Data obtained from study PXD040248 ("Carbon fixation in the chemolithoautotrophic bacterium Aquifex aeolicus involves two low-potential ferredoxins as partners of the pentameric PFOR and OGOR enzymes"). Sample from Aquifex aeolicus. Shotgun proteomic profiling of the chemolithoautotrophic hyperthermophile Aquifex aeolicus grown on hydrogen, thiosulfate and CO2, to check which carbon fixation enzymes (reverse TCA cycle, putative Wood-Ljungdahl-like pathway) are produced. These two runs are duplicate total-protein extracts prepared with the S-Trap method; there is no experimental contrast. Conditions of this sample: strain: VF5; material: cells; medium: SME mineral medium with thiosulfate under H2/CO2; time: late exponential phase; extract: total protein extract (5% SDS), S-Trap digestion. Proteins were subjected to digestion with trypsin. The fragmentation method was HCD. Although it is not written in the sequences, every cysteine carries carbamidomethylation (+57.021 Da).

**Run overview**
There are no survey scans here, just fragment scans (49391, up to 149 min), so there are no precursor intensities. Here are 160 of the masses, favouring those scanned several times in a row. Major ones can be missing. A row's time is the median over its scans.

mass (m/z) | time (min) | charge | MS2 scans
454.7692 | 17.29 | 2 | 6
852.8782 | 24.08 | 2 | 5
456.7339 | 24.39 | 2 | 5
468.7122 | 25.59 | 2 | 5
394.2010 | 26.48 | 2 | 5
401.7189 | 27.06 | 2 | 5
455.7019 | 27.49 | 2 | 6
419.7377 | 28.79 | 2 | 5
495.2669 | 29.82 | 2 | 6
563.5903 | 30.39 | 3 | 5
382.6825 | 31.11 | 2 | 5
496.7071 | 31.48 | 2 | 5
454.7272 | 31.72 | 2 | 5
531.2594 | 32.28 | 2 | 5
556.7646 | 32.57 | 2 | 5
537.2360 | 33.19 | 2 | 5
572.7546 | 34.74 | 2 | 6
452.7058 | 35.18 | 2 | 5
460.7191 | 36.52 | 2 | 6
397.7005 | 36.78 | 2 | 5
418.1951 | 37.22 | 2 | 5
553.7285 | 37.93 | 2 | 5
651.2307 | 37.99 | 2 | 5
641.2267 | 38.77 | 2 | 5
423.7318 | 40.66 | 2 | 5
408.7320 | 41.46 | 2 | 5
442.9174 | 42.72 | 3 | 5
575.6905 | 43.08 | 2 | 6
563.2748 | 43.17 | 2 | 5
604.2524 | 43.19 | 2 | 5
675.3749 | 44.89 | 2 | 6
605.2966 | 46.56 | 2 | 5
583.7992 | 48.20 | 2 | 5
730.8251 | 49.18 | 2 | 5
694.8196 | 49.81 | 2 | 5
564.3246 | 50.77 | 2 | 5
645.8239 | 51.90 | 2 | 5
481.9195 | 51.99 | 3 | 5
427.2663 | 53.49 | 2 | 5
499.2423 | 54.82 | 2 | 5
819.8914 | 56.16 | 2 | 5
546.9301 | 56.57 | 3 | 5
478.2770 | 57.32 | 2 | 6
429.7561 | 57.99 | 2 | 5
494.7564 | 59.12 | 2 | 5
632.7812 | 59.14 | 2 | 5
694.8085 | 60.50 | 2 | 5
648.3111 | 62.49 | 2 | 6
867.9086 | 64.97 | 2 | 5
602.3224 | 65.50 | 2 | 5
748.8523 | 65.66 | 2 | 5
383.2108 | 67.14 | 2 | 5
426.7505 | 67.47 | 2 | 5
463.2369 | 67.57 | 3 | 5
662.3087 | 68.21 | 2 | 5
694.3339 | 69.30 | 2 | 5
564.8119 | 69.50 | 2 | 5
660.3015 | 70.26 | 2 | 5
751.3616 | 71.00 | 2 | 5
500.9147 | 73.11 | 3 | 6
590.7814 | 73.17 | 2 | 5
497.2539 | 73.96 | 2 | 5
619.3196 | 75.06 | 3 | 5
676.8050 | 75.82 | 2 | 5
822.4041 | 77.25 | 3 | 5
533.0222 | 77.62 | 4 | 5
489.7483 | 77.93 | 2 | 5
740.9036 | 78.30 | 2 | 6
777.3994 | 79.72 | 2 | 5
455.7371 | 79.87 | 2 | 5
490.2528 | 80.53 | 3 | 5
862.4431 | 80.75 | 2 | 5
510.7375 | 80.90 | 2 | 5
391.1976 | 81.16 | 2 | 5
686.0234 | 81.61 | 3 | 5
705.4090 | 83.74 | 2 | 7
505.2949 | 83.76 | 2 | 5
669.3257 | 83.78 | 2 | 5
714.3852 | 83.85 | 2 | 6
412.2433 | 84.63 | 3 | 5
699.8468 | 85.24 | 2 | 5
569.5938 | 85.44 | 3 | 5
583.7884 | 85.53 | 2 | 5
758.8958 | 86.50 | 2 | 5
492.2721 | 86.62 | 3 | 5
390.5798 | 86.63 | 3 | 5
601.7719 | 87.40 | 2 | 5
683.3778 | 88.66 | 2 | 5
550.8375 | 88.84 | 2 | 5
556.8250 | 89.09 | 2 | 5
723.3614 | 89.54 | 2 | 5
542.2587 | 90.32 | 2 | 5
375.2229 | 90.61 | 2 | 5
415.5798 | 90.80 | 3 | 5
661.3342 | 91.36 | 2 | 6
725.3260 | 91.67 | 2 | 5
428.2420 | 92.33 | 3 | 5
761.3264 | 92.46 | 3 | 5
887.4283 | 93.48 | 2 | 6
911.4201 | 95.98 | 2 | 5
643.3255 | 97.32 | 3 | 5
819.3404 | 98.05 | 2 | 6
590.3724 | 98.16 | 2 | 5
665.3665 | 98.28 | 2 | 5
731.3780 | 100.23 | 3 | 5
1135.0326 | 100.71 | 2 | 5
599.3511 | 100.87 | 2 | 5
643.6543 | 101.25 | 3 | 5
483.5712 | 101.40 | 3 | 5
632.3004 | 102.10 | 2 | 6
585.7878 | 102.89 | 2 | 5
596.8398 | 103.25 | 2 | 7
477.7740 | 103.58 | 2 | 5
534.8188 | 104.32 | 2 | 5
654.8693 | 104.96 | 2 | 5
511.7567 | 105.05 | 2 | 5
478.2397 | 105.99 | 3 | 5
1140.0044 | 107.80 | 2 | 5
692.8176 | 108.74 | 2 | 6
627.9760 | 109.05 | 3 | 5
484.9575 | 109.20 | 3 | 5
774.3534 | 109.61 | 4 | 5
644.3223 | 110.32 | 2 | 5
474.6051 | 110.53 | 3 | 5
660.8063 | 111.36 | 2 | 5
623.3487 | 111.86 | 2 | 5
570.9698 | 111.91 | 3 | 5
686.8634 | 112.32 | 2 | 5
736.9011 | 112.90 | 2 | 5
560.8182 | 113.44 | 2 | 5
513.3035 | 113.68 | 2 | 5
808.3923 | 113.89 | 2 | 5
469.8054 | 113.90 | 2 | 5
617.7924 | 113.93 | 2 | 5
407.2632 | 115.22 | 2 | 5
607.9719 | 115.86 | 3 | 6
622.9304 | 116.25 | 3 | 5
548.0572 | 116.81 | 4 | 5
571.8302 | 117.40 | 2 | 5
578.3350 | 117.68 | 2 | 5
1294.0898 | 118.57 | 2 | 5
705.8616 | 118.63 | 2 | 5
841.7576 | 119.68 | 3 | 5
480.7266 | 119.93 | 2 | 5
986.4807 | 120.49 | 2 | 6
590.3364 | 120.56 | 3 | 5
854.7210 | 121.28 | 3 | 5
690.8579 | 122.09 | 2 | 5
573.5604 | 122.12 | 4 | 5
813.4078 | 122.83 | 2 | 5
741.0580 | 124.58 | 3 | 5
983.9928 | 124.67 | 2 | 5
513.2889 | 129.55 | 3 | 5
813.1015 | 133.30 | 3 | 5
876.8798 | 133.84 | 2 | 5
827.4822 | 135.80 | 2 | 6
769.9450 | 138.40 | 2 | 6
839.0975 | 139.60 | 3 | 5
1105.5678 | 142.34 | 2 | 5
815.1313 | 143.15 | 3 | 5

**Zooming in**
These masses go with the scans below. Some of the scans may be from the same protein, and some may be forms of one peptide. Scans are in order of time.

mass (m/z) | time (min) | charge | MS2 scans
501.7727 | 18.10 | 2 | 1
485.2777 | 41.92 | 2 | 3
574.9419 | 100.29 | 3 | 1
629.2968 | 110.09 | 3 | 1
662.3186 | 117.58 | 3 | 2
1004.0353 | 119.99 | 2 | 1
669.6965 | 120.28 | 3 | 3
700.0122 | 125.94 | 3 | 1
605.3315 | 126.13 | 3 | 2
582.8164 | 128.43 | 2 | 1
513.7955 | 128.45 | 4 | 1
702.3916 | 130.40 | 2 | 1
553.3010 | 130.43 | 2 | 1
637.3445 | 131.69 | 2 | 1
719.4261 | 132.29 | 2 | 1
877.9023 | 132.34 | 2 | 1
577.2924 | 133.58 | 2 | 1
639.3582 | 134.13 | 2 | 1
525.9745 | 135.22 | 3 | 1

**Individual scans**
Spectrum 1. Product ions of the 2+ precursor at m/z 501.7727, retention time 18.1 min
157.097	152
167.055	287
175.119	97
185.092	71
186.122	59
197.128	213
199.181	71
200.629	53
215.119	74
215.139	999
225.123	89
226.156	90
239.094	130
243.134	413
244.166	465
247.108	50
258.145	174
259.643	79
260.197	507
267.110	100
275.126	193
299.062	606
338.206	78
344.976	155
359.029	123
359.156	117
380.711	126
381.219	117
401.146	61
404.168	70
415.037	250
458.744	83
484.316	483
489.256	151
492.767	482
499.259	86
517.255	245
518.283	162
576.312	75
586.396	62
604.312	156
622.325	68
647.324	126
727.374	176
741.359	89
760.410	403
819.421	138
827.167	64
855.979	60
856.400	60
Ion assignments:
m/z 244.166: y2
m/z 381.219: y3
m/z 518.283: y4
m/z 259.643: y4 2+
m/z 647.324: y5
m/z 760.410: y6
m/z 380.711: y6 2+
m/z 243.134: b2
m/z 622.325: b5
m/z 226.156: y2-H2O
m/z 225.123: b2-H2O
m/z 338.206: b3-H2O
m/z 604.312: b5-H2O
m/z 741.359: b6-H2O
m/z 215.139: a2
m/z 492.767: precursor-H2O 2+
m/z 267.110: internal EH
m/z 275.126: internal HH
m/z 404.168: internal EHH
m/z 517.255: internal LEHH
Proposed peptide: EILEHHPK (0.99)
Source protein: Twitching mobility protein (pilU, O67906)

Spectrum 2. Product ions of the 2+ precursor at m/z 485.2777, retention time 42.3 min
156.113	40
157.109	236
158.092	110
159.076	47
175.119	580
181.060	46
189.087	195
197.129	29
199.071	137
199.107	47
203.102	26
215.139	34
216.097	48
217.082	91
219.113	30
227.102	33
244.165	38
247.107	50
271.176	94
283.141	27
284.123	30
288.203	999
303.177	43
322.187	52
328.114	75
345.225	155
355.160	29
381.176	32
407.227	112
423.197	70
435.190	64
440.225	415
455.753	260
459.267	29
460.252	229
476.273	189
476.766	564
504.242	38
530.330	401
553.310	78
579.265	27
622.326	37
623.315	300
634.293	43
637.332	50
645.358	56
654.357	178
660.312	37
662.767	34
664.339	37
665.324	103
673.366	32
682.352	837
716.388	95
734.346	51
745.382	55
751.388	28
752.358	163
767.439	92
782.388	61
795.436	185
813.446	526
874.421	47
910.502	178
Ion assignments:
m/z 175.119: y1
m/z 288.203: y2
m/z 530.330: y4
m/z 645.358: y5
m/z 716.388: y6
m/z 813.446: y7
m/z 407.227: y7 2+
m/z 440.225: b4
m/z 553.310: b5
m/z 682.352: b6
m/z 795.436: b7
m/z 157.109: y1-H2O
m/z 158.092: y1-NH3
m/z 271.176: y2-NH3
m/z 423.197: b4-NH3
m/z 664.339: b6-H2O
m/z 665.324: b6-NH3
m/z 654.357: a6
m/z 767.439: a7
m/z 476.273: precursor-H2O 2+
m/z 476.766: precursor-NH3 2+
m/z 284.123: internal PAD
Proposed peptide: RPADLELR (0.99)
Source protein: Twitching mobility protein (pilU, O67906)

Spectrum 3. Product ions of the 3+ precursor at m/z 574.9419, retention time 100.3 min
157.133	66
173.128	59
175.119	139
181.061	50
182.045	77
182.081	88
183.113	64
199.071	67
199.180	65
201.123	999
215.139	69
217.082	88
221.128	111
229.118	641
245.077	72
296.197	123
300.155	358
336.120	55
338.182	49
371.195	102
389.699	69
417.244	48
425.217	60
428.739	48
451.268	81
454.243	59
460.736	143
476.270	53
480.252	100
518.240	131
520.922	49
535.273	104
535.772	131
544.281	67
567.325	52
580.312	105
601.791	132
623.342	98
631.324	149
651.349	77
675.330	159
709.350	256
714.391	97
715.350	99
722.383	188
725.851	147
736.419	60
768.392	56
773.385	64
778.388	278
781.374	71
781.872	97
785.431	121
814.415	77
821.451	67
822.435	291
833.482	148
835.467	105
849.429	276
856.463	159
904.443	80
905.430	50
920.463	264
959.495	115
Ion assignments:
m/z 175.119: y1
m/z 338.182: y2
m/z 451.268: y3
m/z 580.312: y4
m/z 709.350: y5
m/z 822.435: y6
m/z 959.495: y7
m/z 480.252: y7 2+
m/z 544.281: y8 2+
m/z 601.791: y9 2+
m/z 675.330: y10 2+
m/z 725.851: y11 2+
m/z 535.273: y8-H2O 2+
m/z 535.772: y8-NH3 2+
m/z 781.374: y12-NH3 2+
m/z 781.872: y12-NH3 2+ iso1
Proposed peptide: GSQTFDQHLEELYR (0.99)
Source protein: Twitching mobility protein (pilU, O67906)

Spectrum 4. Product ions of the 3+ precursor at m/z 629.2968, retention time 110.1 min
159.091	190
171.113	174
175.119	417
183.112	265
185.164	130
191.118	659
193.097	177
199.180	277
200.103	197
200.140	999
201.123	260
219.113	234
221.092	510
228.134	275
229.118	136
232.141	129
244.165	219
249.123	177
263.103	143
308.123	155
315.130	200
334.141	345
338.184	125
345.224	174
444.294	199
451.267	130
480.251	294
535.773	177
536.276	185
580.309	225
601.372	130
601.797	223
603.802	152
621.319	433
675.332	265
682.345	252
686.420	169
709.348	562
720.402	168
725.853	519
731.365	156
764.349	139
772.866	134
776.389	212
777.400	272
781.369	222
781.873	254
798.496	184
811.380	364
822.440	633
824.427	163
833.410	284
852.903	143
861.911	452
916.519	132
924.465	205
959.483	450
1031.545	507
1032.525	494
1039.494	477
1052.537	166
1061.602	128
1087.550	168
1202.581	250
Against scan 3, this peptide measures about 163.06 Da heavier. Shared peaks include that scan's y4, y5, y6, y7, y7 2+, y9 2+, y10 2+ and y11 2+.
Ion assignments:
m/z 175.119: y1
m/z 338.184: y2
m/z 451.267: y3
m/z 580.309: y4
m/z 709.348: y5
m/z 822.440: y6
m/z 959.483: y7
m/z 480.251: y7 2+
m/z 1087.550: y8
m/z 1202.581: y9
m/z 601.797: y9 2+
m/z 675.332: y10 2+
m/z 725.853: y11 2+
m/z 833.410: y13 2+
m/z 861.911: y14 2+
m/z 221.092: b2
m/z 308.123: b3
m/z 535.773: y8-NH3 2+
m/z 781.369: y12-NH3 2+
m/z 852.903: y14-H2O 2+
m/z 193.097: a2
m/z 536.276: y8-NH3 2+ iso1
m/z 781.873: y12-NH3 2+ iso1
Proposed peptide: YGSQTFDQHLEELYR (0.99)
Source protein: Twitching mobility protein (pilU, O67906)

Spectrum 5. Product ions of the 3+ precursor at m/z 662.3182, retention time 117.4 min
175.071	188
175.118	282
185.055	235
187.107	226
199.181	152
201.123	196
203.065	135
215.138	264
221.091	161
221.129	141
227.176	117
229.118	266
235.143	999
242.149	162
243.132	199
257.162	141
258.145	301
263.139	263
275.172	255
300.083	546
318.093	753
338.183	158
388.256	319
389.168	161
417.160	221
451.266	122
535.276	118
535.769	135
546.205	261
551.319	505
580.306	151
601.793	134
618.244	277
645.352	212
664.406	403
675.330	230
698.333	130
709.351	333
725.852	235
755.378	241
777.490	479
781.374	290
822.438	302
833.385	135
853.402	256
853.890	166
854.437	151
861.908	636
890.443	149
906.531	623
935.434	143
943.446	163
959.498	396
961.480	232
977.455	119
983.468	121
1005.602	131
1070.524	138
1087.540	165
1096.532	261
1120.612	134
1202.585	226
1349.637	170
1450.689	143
Against scan 4, this peptide measures about 99.06 Da heavier. The peaks in common include that scan's y6, y7, y8, y9, y9 2+, y10 2+, y11 2+ and y14 2+.
Ion assignments:
m/z 175.118: y1
m/z 338.183: y2
m/z 451.266: y3
m/z 580.306: y4
m/z 709.351: y5
m/z 822.438: y6
m/z 959.498: y7
m/z 1087.540: y8
m/z 1202.585: y9
m/z 601.793: y9 2+
m/z 1349.637: y10
m/z 675.330: y10 2+
m/z 1450.689: y11
m/z 725.852: y11 2+
m/z 833.385: y13 2+
m/z 861.908: y14 2+
m/z 943.446: y15 2+
m/z 263.139: b2
m/z 1070.524: y8-NH3
m/z 535.276: y8-H2O 2+
m/z 535.769: y8-NH3 2+
m/z 781.374: y12-NH3 2+
m/z 853.402: y14-NH3 2+
m/z 235.143: a2
Proposed peptide: VYGSQTFDQHLEELYR (0.99)
Source protein: Twitching mobility protein (pilU, O67906)

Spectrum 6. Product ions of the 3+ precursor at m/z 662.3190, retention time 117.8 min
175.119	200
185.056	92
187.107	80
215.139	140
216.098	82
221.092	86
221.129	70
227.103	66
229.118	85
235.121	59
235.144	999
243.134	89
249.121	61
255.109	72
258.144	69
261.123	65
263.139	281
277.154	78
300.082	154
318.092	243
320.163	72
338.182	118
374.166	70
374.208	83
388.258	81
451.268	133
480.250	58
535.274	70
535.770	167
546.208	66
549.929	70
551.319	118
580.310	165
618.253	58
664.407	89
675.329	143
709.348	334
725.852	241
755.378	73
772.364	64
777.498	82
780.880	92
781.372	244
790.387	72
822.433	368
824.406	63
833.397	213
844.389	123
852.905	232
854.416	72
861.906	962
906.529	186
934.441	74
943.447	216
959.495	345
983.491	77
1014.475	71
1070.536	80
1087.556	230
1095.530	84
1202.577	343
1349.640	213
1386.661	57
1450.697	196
The same precursor as scan 5 and at about the same time. Recurring here: scan 5's y9, y10, y10 2+, y11, y11 2+, y13 2+, y14 2+ and y15 2+.
Ion assignments:
m/z 175.119: y1
m/z 338.182: y2
m/z 451.268: y3
m/z 580.310: y4
m/z 709.348: y5
m/z 822.433: y6
m/z 959.495: y7
m/z 480.250: y7 2+
m/z 1087.556: y8
m/z 1202.577: y9
m/z 1349.640: y10
m/z 675.329: y10 2+
m/z 1450.697: y11
m/z 725.852: y11 2+
m/z 833.397: y13 2+
m/z 861.906: y14 2+
m/z 943.447: y15 2+
m/z 263.139: b2
m/z 320.163: b3
m/z 1070.536: y8-NH3
m/z 535.274: y8-H2O 2+
m/z 535.770: y8-NH3 2+
m/z 780.880: y12-H2O 2+
m/z 781.372: y12-NH3 2+
m/z 852.905: y14-H2O 2+
m/z 934.441: y15-H2O 2+
m/z 235.144: a2
m/z 215.139: internal LE-CO
m/z 216.098: internal SQ
m/z 221.092: internal YG
m/z 221.129: internal TF-CO
m/z 243.134: internal LE
m/z 249.121: internal TF
m/z 277.154: internal LY
m/z 374.166: internal GSQT
Proposed peptide: VYGSQTFDQHLEELYR (0.99)
Source protein: Twitching mobility protein (pilU, O67906)

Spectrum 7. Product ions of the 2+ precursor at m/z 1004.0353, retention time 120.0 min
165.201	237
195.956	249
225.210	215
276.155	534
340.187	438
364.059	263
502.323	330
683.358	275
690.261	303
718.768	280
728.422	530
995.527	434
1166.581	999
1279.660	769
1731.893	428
Ion assignments:
m/z 276.155: y2
m/z 502.323: y4
m/z 728.422: y6
m/z 1166.581: b10
m/z 1279.660: b11
m/z 995.527: precursor-NH3 2+
m/z 340.187: internal IPE
Proposed peptide: EAILENRPQDIPELIEK (0.90)
Source protein: Twitching mobility protein (pilU, O67906)

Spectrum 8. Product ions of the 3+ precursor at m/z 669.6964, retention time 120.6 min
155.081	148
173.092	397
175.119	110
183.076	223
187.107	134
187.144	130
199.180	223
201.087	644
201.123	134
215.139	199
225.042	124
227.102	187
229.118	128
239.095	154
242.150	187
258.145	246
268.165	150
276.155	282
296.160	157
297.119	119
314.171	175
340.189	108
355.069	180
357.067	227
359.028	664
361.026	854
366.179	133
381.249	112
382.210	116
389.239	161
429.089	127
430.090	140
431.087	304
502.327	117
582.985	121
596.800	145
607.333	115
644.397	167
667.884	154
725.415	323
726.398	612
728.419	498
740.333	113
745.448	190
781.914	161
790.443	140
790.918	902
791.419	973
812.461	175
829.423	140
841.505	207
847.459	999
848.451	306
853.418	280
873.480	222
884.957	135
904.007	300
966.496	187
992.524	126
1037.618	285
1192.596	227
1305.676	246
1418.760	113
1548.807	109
Same neutral mass as scan 7, at another charge. Shared peaks include that scan's y2, y4 and y6.
Ion assignments:
m/z 276.155: y2
m/z 389.239: y3
m/z 502.327: y4
m/z 728.419: y6
m/z 841.505: y7
m/z 726.398: y12 2+
m/z 790.918: y13 2+
m/z 847.459: y14 2+
m/z 904.007: y15 2+
m/z 201.087: b2
m/z 314.171: b3
m/z 258.145: y2-H2O
m/z 781.914: y13-H2O 2+
m/z 183.076: b2-H2O
m/z 296.160: b3-H2O
m/z 173.092: a2
m/z 340.189: internal IPE
m/z 791.419: y13 2+ iso1
Proposed peptide: EAILENRPQDIPELIEK (0.99)
Source protein: Twitching mobility protein (pilU, O67906)

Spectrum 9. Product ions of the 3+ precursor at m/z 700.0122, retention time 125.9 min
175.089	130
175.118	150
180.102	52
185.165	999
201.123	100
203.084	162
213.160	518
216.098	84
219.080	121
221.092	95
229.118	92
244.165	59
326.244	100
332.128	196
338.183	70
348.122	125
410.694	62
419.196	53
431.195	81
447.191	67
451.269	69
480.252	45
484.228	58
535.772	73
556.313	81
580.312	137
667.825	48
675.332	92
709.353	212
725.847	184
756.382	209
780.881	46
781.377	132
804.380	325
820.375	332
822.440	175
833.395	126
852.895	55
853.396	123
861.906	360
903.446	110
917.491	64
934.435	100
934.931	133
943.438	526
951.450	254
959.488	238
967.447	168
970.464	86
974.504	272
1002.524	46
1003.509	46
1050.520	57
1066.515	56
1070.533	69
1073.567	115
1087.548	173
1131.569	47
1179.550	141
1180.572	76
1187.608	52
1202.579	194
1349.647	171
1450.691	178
Against scan 6, this peptide measures about 113.08 Da heavier. Shared peaks include scan 6's y9, y10, y10 2+, y11, y11 2+, y13 2+, y14 2+ and y15 2+.
Ion assignments:
m/z 175.118: y1
m/z 338.183: y2
m/z 451.269: y3
m/z 580.312: y4
m/z 709.353: y5
m/z 822.440: y6
m/z 959.488: y7
m/z 480.252: y7 2+
m/z 1087.548: y8
m/z 1202.579: y9
m/z 1349.647: y10
m/z 675.332: y10 2+
m/z 1450.691: y11
m/z 725.847: y11 2+
m/z 833.395: y13 2+
m/z 861.906: y14 2+
m/z 943.438: y15 2+
m/z 213.160: b2
m/z 1070.533: y8-NH3
m/z 535.772: y8-NH3 2+
m/z 780.881: y12-H2O 2+
m/z 781.377: y12-NH3 2+
m/z 852.895: y14-H2O 2+
m/z 853.396: y14-NH3 2+
m/z 934.435: y15-H2O 2+
m/z 934.931: y15-NH3 2+
m/z 185.165: a2
m/z 216.098: internal SQ
m/z 221.092: internal YG
Proposed peptide: LVYGSQTFDQHLEELYR (0.99)
Source protein: Twitching mobility protein (pilU, O67906)
Probable co-eluting peptide: AMEVFPM(ox)WAGSR, 2+, precursor 699.32. Ions: b2 203.084, b3 332.128, b4 431.195, y7 820.375, y8 967.447, y9 1066.515

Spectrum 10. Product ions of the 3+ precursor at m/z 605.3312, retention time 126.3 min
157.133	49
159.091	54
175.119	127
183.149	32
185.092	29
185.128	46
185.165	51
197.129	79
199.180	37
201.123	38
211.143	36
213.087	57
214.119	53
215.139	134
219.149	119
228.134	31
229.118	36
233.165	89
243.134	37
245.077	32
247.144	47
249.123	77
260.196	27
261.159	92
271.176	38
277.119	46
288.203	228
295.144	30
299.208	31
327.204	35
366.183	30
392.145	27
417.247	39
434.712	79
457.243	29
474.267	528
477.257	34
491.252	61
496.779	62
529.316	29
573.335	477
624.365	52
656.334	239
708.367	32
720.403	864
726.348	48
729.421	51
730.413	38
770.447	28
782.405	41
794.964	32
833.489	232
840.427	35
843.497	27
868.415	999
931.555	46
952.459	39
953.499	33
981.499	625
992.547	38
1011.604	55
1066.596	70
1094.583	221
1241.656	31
Ion assignments:
m/z 175.119: y1
m/z 288.203: y2
m/z 417.247: y3
m/z 474.267: y4
m/z 573.335: y5
m/z 720.403: y6
m/z 833.489: y7
m/z 656.334: b6
m/z 868.415: b8
m/z 434.712: b8 2+
m/z 981.499: b9
m/z 491.252: b9 2+
m/z 1094.583: b10
m/z 1241.656: b11
m/z 271.176: y2-NH3
m/z 457.243: y4-NH3
m/z 953.499: a9
m/z 157.133: internal AL-CO
m/z 185.092: internal DP-CO
m/z 185.128: internal AL
m/z 201.123: internal DI-CO
m/z 213.087: internal DP
m/z 215.139: internal EI-CO
m/z 219.149: internal FV-CO
m/z 229.118: internal DI
m/z 233.165: internal IF-CO
m/z 243.134: internal EI
m/z 245.077: internal ED
m/z 247.144: internal FV
m/z 261.159: internal IF
Proposed peptide: AALREDPDIIFVGEIR (0.99)
Source protein: Twitching mobility protein (pilU, O67906)

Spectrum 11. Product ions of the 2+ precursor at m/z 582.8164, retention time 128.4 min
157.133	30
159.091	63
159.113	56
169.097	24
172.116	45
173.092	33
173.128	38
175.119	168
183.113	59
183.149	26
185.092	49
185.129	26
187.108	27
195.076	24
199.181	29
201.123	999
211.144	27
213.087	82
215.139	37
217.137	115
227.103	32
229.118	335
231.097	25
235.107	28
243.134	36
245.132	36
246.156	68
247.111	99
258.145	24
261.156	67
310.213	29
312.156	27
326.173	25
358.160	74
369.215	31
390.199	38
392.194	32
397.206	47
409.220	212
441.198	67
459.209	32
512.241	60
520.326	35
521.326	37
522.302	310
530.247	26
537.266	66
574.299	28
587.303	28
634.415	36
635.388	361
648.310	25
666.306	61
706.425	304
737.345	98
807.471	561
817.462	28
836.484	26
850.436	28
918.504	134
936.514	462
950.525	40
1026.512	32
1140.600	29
Ion assignments:
m/z 175.119: y1
m/z 246.156: y2
m/z 409.220: y3
m/z 522.302: y4
m/z 635.388: y5
m/z 706.425: y6
m/z 807.471: y7
m/z 936.514: y8
m/z 229.118: b2
m/z 358.160: b3
m/z 459.209: b4
m/z 530.247: b5
m/z 392.194: y3-NH3
m/z 918.504: y8-H2O
m/z 441.198: b4-H2O
m/z 201.123: a2
m/z 574.299: precursor-NH3 2+
m/z 157.133: internal AL-CO
m/z 173.092: internal TA
m/z 185.129: internal AL
m/z 213.087: internal ET-H2O
m/z 215.139: internal LE-CO
m/z 231.097: internal ET
m/z 235.107: internal YA
m/z 243.134: internal LE
Proposed peptide: DLETALLYAR (0.99)
Source protein: Twitching mobility protein (pilU, O67906)

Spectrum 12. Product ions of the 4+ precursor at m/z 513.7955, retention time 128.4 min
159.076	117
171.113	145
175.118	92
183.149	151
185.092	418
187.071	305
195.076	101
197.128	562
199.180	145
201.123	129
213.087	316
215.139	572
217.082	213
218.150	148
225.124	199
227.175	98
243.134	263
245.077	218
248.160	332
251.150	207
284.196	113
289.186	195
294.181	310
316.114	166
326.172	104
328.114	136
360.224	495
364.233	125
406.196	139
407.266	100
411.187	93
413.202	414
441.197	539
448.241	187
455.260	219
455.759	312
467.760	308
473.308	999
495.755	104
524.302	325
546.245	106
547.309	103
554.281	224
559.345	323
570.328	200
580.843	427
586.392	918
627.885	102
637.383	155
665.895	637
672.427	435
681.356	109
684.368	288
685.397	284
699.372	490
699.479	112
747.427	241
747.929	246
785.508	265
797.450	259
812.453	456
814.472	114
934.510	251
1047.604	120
Ion assignments:
m/z 294.181: y2
m/z 407.266: y3
m/z 570.328: y4
m/z 699.372: y5
m/z 812.453: y6
m/z 455.260: y7 2+
m/z 684.368: y11 2+
m/z 797.450: y13 2+
m/z 201.123: b2
m/z 681.356: y5-H2O
m/z 455.759: y7 2+ iso1
Proposed peptide: LSRVIITIEDPIEYLFK via the M+3 peak (0.90)
Source protein: Twitching mobility protein (pilU, O67906)

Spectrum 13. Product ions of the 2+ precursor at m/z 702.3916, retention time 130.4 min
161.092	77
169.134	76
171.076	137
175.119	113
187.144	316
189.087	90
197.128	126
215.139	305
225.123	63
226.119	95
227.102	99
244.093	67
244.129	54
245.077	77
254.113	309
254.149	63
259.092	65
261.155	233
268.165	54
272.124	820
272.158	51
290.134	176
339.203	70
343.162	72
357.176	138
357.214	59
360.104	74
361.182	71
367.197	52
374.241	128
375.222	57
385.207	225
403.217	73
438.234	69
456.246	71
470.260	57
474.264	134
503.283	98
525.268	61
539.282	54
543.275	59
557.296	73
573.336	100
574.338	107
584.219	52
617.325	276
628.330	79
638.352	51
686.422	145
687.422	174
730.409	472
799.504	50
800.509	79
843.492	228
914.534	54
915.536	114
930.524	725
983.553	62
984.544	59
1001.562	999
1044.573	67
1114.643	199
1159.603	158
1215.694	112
Ion assignments:
m/z 261.155: y2
m/z 374.241: y3
m/z 503.283: y4
m/z 617.325: y5
m/z 730.409: y6
m/z 843.492: y7
m/z 930.524: y8
m/z 1001.562: y9
m/z 1114.643: y10
m/z 1215.694: y11
m/z 189.087: b2
m/z 290.134: b3
m/z 403.217: b4
m/z 244.129: y2-NH3
m/z 357.214: y3-NH3
m/z 983.553: y9-H2O
m/z 984.544: y9-NH3
m/z 171.076: b2-H2O
m/z 272.124: b3-H2O
m/z 385.207: b4-H2O
m/z 456.246: b5-H2O
m/z 543.275: b6-H2O
m/z 161.092: a2
m/z 375.222: a4
m/z 187.144: internal TI-CO
m/z 197.128: internal TI-H2O
m/z 215.139: internal TI
m/z 244.093: internal NE
m/z 254.149: internal IAS-H2O
m/z 272.158: internal IAS
m/z 357.176: internal INE
m/z 470.260: internal IINE
Proposed peptide: STTIASIINEINK (0.99)
Source protein: Twitching mobility protein (pilU, O67906)
Probable co-eluting peptide: ELDEDILVIADR, 2+, precursor 700.87. Ions: y1 175.119, y3 361.182, y4 474.264, y5 573.336, y6 686.422, y7 799.504, y8 914.534

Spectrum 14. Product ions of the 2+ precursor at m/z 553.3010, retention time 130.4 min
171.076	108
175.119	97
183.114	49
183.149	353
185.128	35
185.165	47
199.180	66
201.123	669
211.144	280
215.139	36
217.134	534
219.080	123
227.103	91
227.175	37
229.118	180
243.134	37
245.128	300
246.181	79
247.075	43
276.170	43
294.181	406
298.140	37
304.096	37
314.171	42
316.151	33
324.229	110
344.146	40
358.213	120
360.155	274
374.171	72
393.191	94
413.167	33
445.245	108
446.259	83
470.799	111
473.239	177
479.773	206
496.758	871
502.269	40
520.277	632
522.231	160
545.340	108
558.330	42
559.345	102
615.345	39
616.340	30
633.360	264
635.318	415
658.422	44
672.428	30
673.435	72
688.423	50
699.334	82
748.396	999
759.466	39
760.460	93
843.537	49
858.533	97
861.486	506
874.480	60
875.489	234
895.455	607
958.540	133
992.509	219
Ion assignments:
m/z 294.181: y2
m/z 520.277: y4
m/z 633.360: y5
m/z 895.455: y7
m/z 992.509: y8
m/z 496.758: y8 2+
m/z 211.144: b2
m/z 358.213: b3
m/z 473.239: b4
m/z 276.170: y2-H2O
m/z 502.269: y4-H2O
m/z 615.345: y5-H2O
m/z 616.340: y5-NH3
m/z 183.149: a2
m/z 445.245: a4
m/z 201.123: internal DI-CO
m/z 217.134: internal PF-CO
m/z 227.103: internal PE
m/z 229.118: internal DI
m/z 245.128: internal PF
m/z 360.155: internal PFD
m/z 374.171: internal PEF
m/z 699.334: internal PFDIPE
Proposed peptide: IPFDIPEFK (0.99)
Source protein: Twitching mobility protein (pilU, O67906)

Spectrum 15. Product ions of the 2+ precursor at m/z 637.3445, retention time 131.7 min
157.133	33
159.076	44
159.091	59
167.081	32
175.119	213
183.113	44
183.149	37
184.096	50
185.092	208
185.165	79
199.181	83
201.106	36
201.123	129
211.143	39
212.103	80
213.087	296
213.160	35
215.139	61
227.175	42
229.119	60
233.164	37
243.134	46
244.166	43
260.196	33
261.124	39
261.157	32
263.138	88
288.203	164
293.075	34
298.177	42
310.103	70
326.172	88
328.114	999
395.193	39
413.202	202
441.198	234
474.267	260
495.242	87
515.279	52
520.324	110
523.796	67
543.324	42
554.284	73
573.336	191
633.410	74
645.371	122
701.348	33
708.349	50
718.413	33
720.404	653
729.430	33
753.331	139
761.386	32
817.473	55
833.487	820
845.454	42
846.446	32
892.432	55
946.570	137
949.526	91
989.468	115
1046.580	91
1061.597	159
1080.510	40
Relative to scan 10, the neutral mass is about 540.30 Da lighter. Shared peaks include scan 10's y1, y2, y4, y5, y6 and y7. Moved by the same mass: that scan's b8 to 328.114 (b3 here), b9 to 441.198 (b4 here), b10 to 554.284 (b5 here), b11 to 701.348 (b6 here).
Ion assignments:
m/z 175.119: y1
m/z 288.203: y2
m/z 474.267: y4
m/z 573.336: y5
m/z 720.404: y6
m/z 833.487: y7
m/z 946.570: y8
m/z 1061.597: y9
m/z 213.087: b2
m/z 328.114: b3
m/z 441.198: b4
m/z 554.284: b5
m/z 701.348: b6
m/z 310.103: b3-H2O
m/z 185.092: a2
m/z 413.202: a4
m/z 199.181: internal II-CO
m/z 201.123: internal DI-CO
m/z 215.139: internal EI-CO
m/z 227.175: internal II
m/z 229.119: internal DI
m/z 233.164: internal IF-CO
m/z 243.134: internal EI
m/z 261.157: internal IF
m/z 326.172: internal PDI
Proposed peptide: DPDIIFVGEIR (0.99)
Source protein: Twitching mobility protein (pilU, O67906)

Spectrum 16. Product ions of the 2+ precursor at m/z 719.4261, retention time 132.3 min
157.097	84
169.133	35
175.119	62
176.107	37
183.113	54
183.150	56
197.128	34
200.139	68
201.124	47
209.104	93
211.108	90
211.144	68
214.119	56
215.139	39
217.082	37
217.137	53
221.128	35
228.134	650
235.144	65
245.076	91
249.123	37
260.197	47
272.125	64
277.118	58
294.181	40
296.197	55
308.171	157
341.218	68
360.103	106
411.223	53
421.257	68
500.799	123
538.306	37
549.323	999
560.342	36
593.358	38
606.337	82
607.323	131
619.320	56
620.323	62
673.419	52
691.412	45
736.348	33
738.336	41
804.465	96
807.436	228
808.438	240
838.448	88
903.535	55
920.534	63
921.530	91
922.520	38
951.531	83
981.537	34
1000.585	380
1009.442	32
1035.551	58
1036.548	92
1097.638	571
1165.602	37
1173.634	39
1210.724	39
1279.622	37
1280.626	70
Ion assignments:
m/z 260.197: y2
m/z 560.342: y5
m/z 673.419: y6
m/z 804.465: y7
m/z 903.535: y8
m/z 1000.585: y9
m/z 500.799: y9 2+
m/z 1097.638: y10
m/z 549.323: y10 2+
m/z 1210.724: y11
m/z 228.134: b2
m/z 341.218: b3
m/z 211.108: b2-NH3
m/z 200.139: a2
m/z 169.133: internal PV-CO
m/z 183.150: internal LP-CO
m/z 197.128: internal PV
m/z 211.144: internal LP
m/z 294.181: internal PPV
m/z 538.306: internal PPVML
Proposed peptide: LNLPPVMLQTALK (0.99)
Source protein: Twitching mobility protein (pilU, O67906)
Probable co-eluting peptide: GVDEDISIADFVR, 2+, precursor 718.36. Ions: b2 157.097, y1 175.119, b3 272.125, y3 421.257, y5 607.323, y7 807.436, y9 1035.551, y11 1279.622

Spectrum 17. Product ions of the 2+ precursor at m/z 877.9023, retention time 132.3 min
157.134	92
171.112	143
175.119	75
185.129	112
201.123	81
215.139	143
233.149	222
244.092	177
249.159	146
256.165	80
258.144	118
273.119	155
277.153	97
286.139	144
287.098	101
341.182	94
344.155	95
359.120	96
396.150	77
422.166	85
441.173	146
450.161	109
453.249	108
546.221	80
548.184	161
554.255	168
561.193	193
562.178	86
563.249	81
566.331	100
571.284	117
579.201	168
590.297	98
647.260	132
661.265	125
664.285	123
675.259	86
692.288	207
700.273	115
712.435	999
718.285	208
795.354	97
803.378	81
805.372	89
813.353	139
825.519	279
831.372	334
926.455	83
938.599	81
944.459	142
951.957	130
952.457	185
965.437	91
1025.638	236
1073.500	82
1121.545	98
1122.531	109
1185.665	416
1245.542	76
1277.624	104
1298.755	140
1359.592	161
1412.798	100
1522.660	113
Ion assignments:
m/z 233.149: y2
m/z 171.112: b2
m/z 258.144: b3
m/z 718.285: b7
m/z 831.372: b8
m/z 944.459: b9
m/z 1073.500: b10
m/z 1245.542: b12
m/z 1359.592: b13
m/z 1522.660: b14
m/z 215.139: y2-H2O
m/z 664.285: y6-H2O
m/z 341.182: b4-H2O
m/z 700.273: b7-H2O
m/z 813.353: b8-H2O
m/z 926.455: b9-H2O
m/z 803.378: a8
m/z 287.098: internal GDN
m/z 450.161: internal GDNY
Proposed peptide: GISTDEDIIEGDNYLT (0.99)
Source protein: Twitching mobility protein (pilU, O67906)
Probable co-eluting peptide: TGNANLCSIIPNLQLK, 2+, precursor 878.47. Ions: b3 273.119, b4 344.155, b6 571.284, y6 712.435, y7 825.519, y8 938.599, y9 1025.638, y10 1185.665, y11 1298.755, y12 1412.798

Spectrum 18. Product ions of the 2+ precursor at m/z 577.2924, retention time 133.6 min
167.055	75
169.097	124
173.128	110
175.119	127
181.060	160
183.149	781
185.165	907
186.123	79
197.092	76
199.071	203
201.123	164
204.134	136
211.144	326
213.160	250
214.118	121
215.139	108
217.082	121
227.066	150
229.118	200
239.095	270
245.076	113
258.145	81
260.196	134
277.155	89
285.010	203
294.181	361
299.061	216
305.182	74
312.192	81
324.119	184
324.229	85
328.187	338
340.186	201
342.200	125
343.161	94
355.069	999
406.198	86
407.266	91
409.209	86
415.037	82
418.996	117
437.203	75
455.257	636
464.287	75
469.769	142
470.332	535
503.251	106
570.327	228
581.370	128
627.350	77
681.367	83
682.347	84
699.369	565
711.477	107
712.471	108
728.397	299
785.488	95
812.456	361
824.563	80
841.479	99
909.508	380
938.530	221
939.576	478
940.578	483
Ion assignments:
m/z 294.181: y2
m/z 407.266: y3
m/z 570.327: y4
m/z 699.369: y5
m/z 812.456: y6
m/z 909.508: y7
m/z 455.257: y7 2+
m/z 245.076: b2
m/z 277.155: y2-NH3
m/z 681.367: y5-H2O
m/z 682.347: y5-NH3
m/z 227.066: b2-H2O
m/z 324.119: b3-H2O
m/z 437.203: b4-H2O
m/z 217.082: a2
m/z 340.186: internal PIE
m/z 406.198: internal IEY
m/z 503.251: internal PIEY
Proposed peptide: EDPIEYLFK (0.99)
Source protein: Twitching mobility protein (pilU, O67906)

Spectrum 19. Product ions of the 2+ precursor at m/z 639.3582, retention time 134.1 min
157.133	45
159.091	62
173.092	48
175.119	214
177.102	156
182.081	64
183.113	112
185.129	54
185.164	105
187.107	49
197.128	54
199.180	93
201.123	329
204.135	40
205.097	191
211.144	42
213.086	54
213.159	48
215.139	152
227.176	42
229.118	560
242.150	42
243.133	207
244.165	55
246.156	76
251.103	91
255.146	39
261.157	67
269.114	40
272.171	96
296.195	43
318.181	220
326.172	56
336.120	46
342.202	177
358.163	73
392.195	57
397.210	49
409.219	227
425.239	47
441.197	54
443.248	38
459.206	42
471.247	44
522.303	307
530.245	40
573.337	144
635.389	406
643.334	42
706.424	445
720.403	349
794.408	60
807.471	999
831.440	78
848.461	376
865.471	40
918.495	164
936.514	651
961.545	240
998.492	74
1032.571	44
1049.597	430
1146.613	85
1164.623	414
Against scan 11, the neutral mass is about 113.08 Da heavier. The peaks in common include that scan's y1, y2, y3, y4, y5, y6, y7 and y8. Moved by the same mass: scan 11's b2 to 342.202 (b3 here), b3 to 471.247 (b4 here), b5 to 643.334 (b6 here).
Ion assignments:
m/z 175.119: y1
m/z 246.156: y2
m/z 409.219: y3
m/z 522.303: y4
m/z 635.389: y5
m/z 706.424: y6
m/z 807.471: y7
m/z 936.514: y8
m/z 1049.597: y9
m/z 1164.623: y10
m/z 229.118: b2
m/z 342.202: b3
m/z 471.247: b4
m/z 643.334: b6
m/z 392.195: y3-NH3
m/z 918.495: y8-H2O
m/z 1146.613: y10-H2O
m/z 201.123: a2
m/z 443.248: a4
m/z 157.133: internal AL-CO
m/z 173.092: internal TA
m/z 185.129: internal AL
m/z 199.180: internal LL-CO
m/z 215.139: internal LE-CO
m/z 227.176: internal LL
m/z 243.133: internal LE
m/z 358.163: internal DLE
m/z 459.206: internal DLET
Proposed peptide: IDLETALLYAR (0.99)
Source protein: Twitching mobility protein (pilU, O67906)

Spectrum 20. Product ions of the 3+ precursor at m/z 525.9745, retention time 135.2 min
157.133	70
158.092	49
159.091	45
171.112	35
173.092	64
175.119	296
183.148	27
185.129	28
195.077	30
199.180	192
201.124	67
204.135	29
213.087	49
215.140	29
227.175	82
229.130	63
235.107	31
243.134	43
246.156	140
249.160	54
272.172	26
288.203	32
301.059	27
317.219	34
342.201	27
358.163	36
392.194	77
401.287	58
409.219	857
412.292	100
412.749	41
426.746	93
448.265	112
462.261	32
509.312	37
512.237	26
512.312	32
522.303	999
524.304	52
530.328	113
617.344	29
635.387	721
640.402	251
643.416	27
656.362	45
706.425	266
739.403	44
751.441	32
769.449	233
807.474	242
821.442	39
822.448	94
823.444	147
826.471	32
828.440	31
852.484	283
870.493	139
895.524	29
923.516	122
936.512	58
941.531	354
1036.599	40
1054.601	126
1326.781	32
Against scan 19, this peptide measures about 298.20 Da heavier. The peaks in common include that scan's y1, y2, y3, y4, y5, y6, y7 and y8. Moved by the same mass: scan 19's b3 to 640.402 (b6 here), b4 to 769.449 (b7 here), b6 to 941.531 (b9 here).
Ion assignments:
m/z 175.119: y1
m/z 246.156: y2
m/z 409.219: y3
m/z 522.303: y4
m/z 635.387: y5
m/z 706.425: y6
m/z 807.474: y7
m/z 936.512: y8
m/z 412.292: b4
m/z 640.402: b6
m/z 769.449: b7
m/z 870.493: b8
m/z 941.531: b9
m/z 158.092: y1-NH3
m/z 229.130: y2-NH3
m/z 392.194: y3-NH3
m/z 509.312: b5-H2O
m/z 751.441: b7-H2O
m/z 852.484: b8-H2O
m/z 426.746: b8-H2O 2+
m/z 923.516: b9-H2O
m/z 462.261: b9-H2O 2+
m/z 1036.599: b10-H2O
m/z 157.133: internal AL-CO
m/z 171.112: internal GL
m/z 173.092: internal TA
m/z 185.129: internal AL
m/z 199.180: internal LI-CO
m/z 215.140: internal LE-CO
m/z 227.175: internal LI
m/z 235.107: internal YA
m/z 243.134: internal LE
m/z 342.201: internal LID
m/z 358.163: internal DLE
Proposed peptide: KGLIDLETALLYAR (0.99)
Source protein: Twitching mobility protein (pilU, O67906)

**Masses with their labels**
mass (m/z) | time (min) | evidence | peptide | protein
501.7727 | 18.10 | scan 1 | EILEHHPK | pilU
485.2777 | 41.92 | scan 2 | RPADLELR | pilU
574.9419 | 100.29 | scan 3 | GSQTFDQHLEELYR | pilU
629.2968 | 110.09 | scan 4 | YGSQTFDQHLEELYR | pilU
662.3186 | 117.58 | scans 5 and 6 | VYGSQTFDQHLEELYR | pilU
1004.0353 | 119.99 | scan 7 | EAILENRPQDIPELIEK | pilU
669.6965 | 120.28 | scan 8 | EAILENRPQDIPELIEK | pilU
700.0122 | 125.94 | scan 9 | LVYGSQTFDQHLEELYR | pilU
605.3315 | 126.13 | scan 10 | AALREDPDIIFVGEIR | pilU
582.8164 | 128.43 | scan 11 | DLETALLYAR | pilU
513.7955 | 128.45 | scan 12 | LSRVIITIEDPIEYLFK via the M+3 peak | pilU
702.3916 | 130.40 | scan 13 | STTIASIINEINK | pilU
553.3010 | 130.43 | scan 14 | IPFDIPEFK | pilU
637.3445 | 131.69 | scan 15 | DPDIIFVGEIR | pilU
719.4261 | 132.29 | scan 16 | LNLPPVMLQTALK | pilU
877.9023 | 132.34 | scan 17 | GISTDEDIIEGDNYLT | pilU
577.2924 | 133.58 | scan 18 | EDPIEYLFK | pilU
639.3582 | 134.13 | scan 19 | IDLETALLYAR | pilU
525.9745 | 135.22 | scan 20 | KGLIDLETALLYAR | pilU

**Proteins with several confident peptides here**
- Scans 1, 2, 3, 4, 5, 6, 7, 8, 9, 10, 11, 12, 13, 14, 15, 16, 17, 18, 19 and 20: 18 peptides of Twitching mobility protein (pilU, O67906). These scans cover residues 53-60, 101-109, 111-123, 140-152, 154-170, 194-209, 295-311, 314-352 and 355-370 of its 370 residues.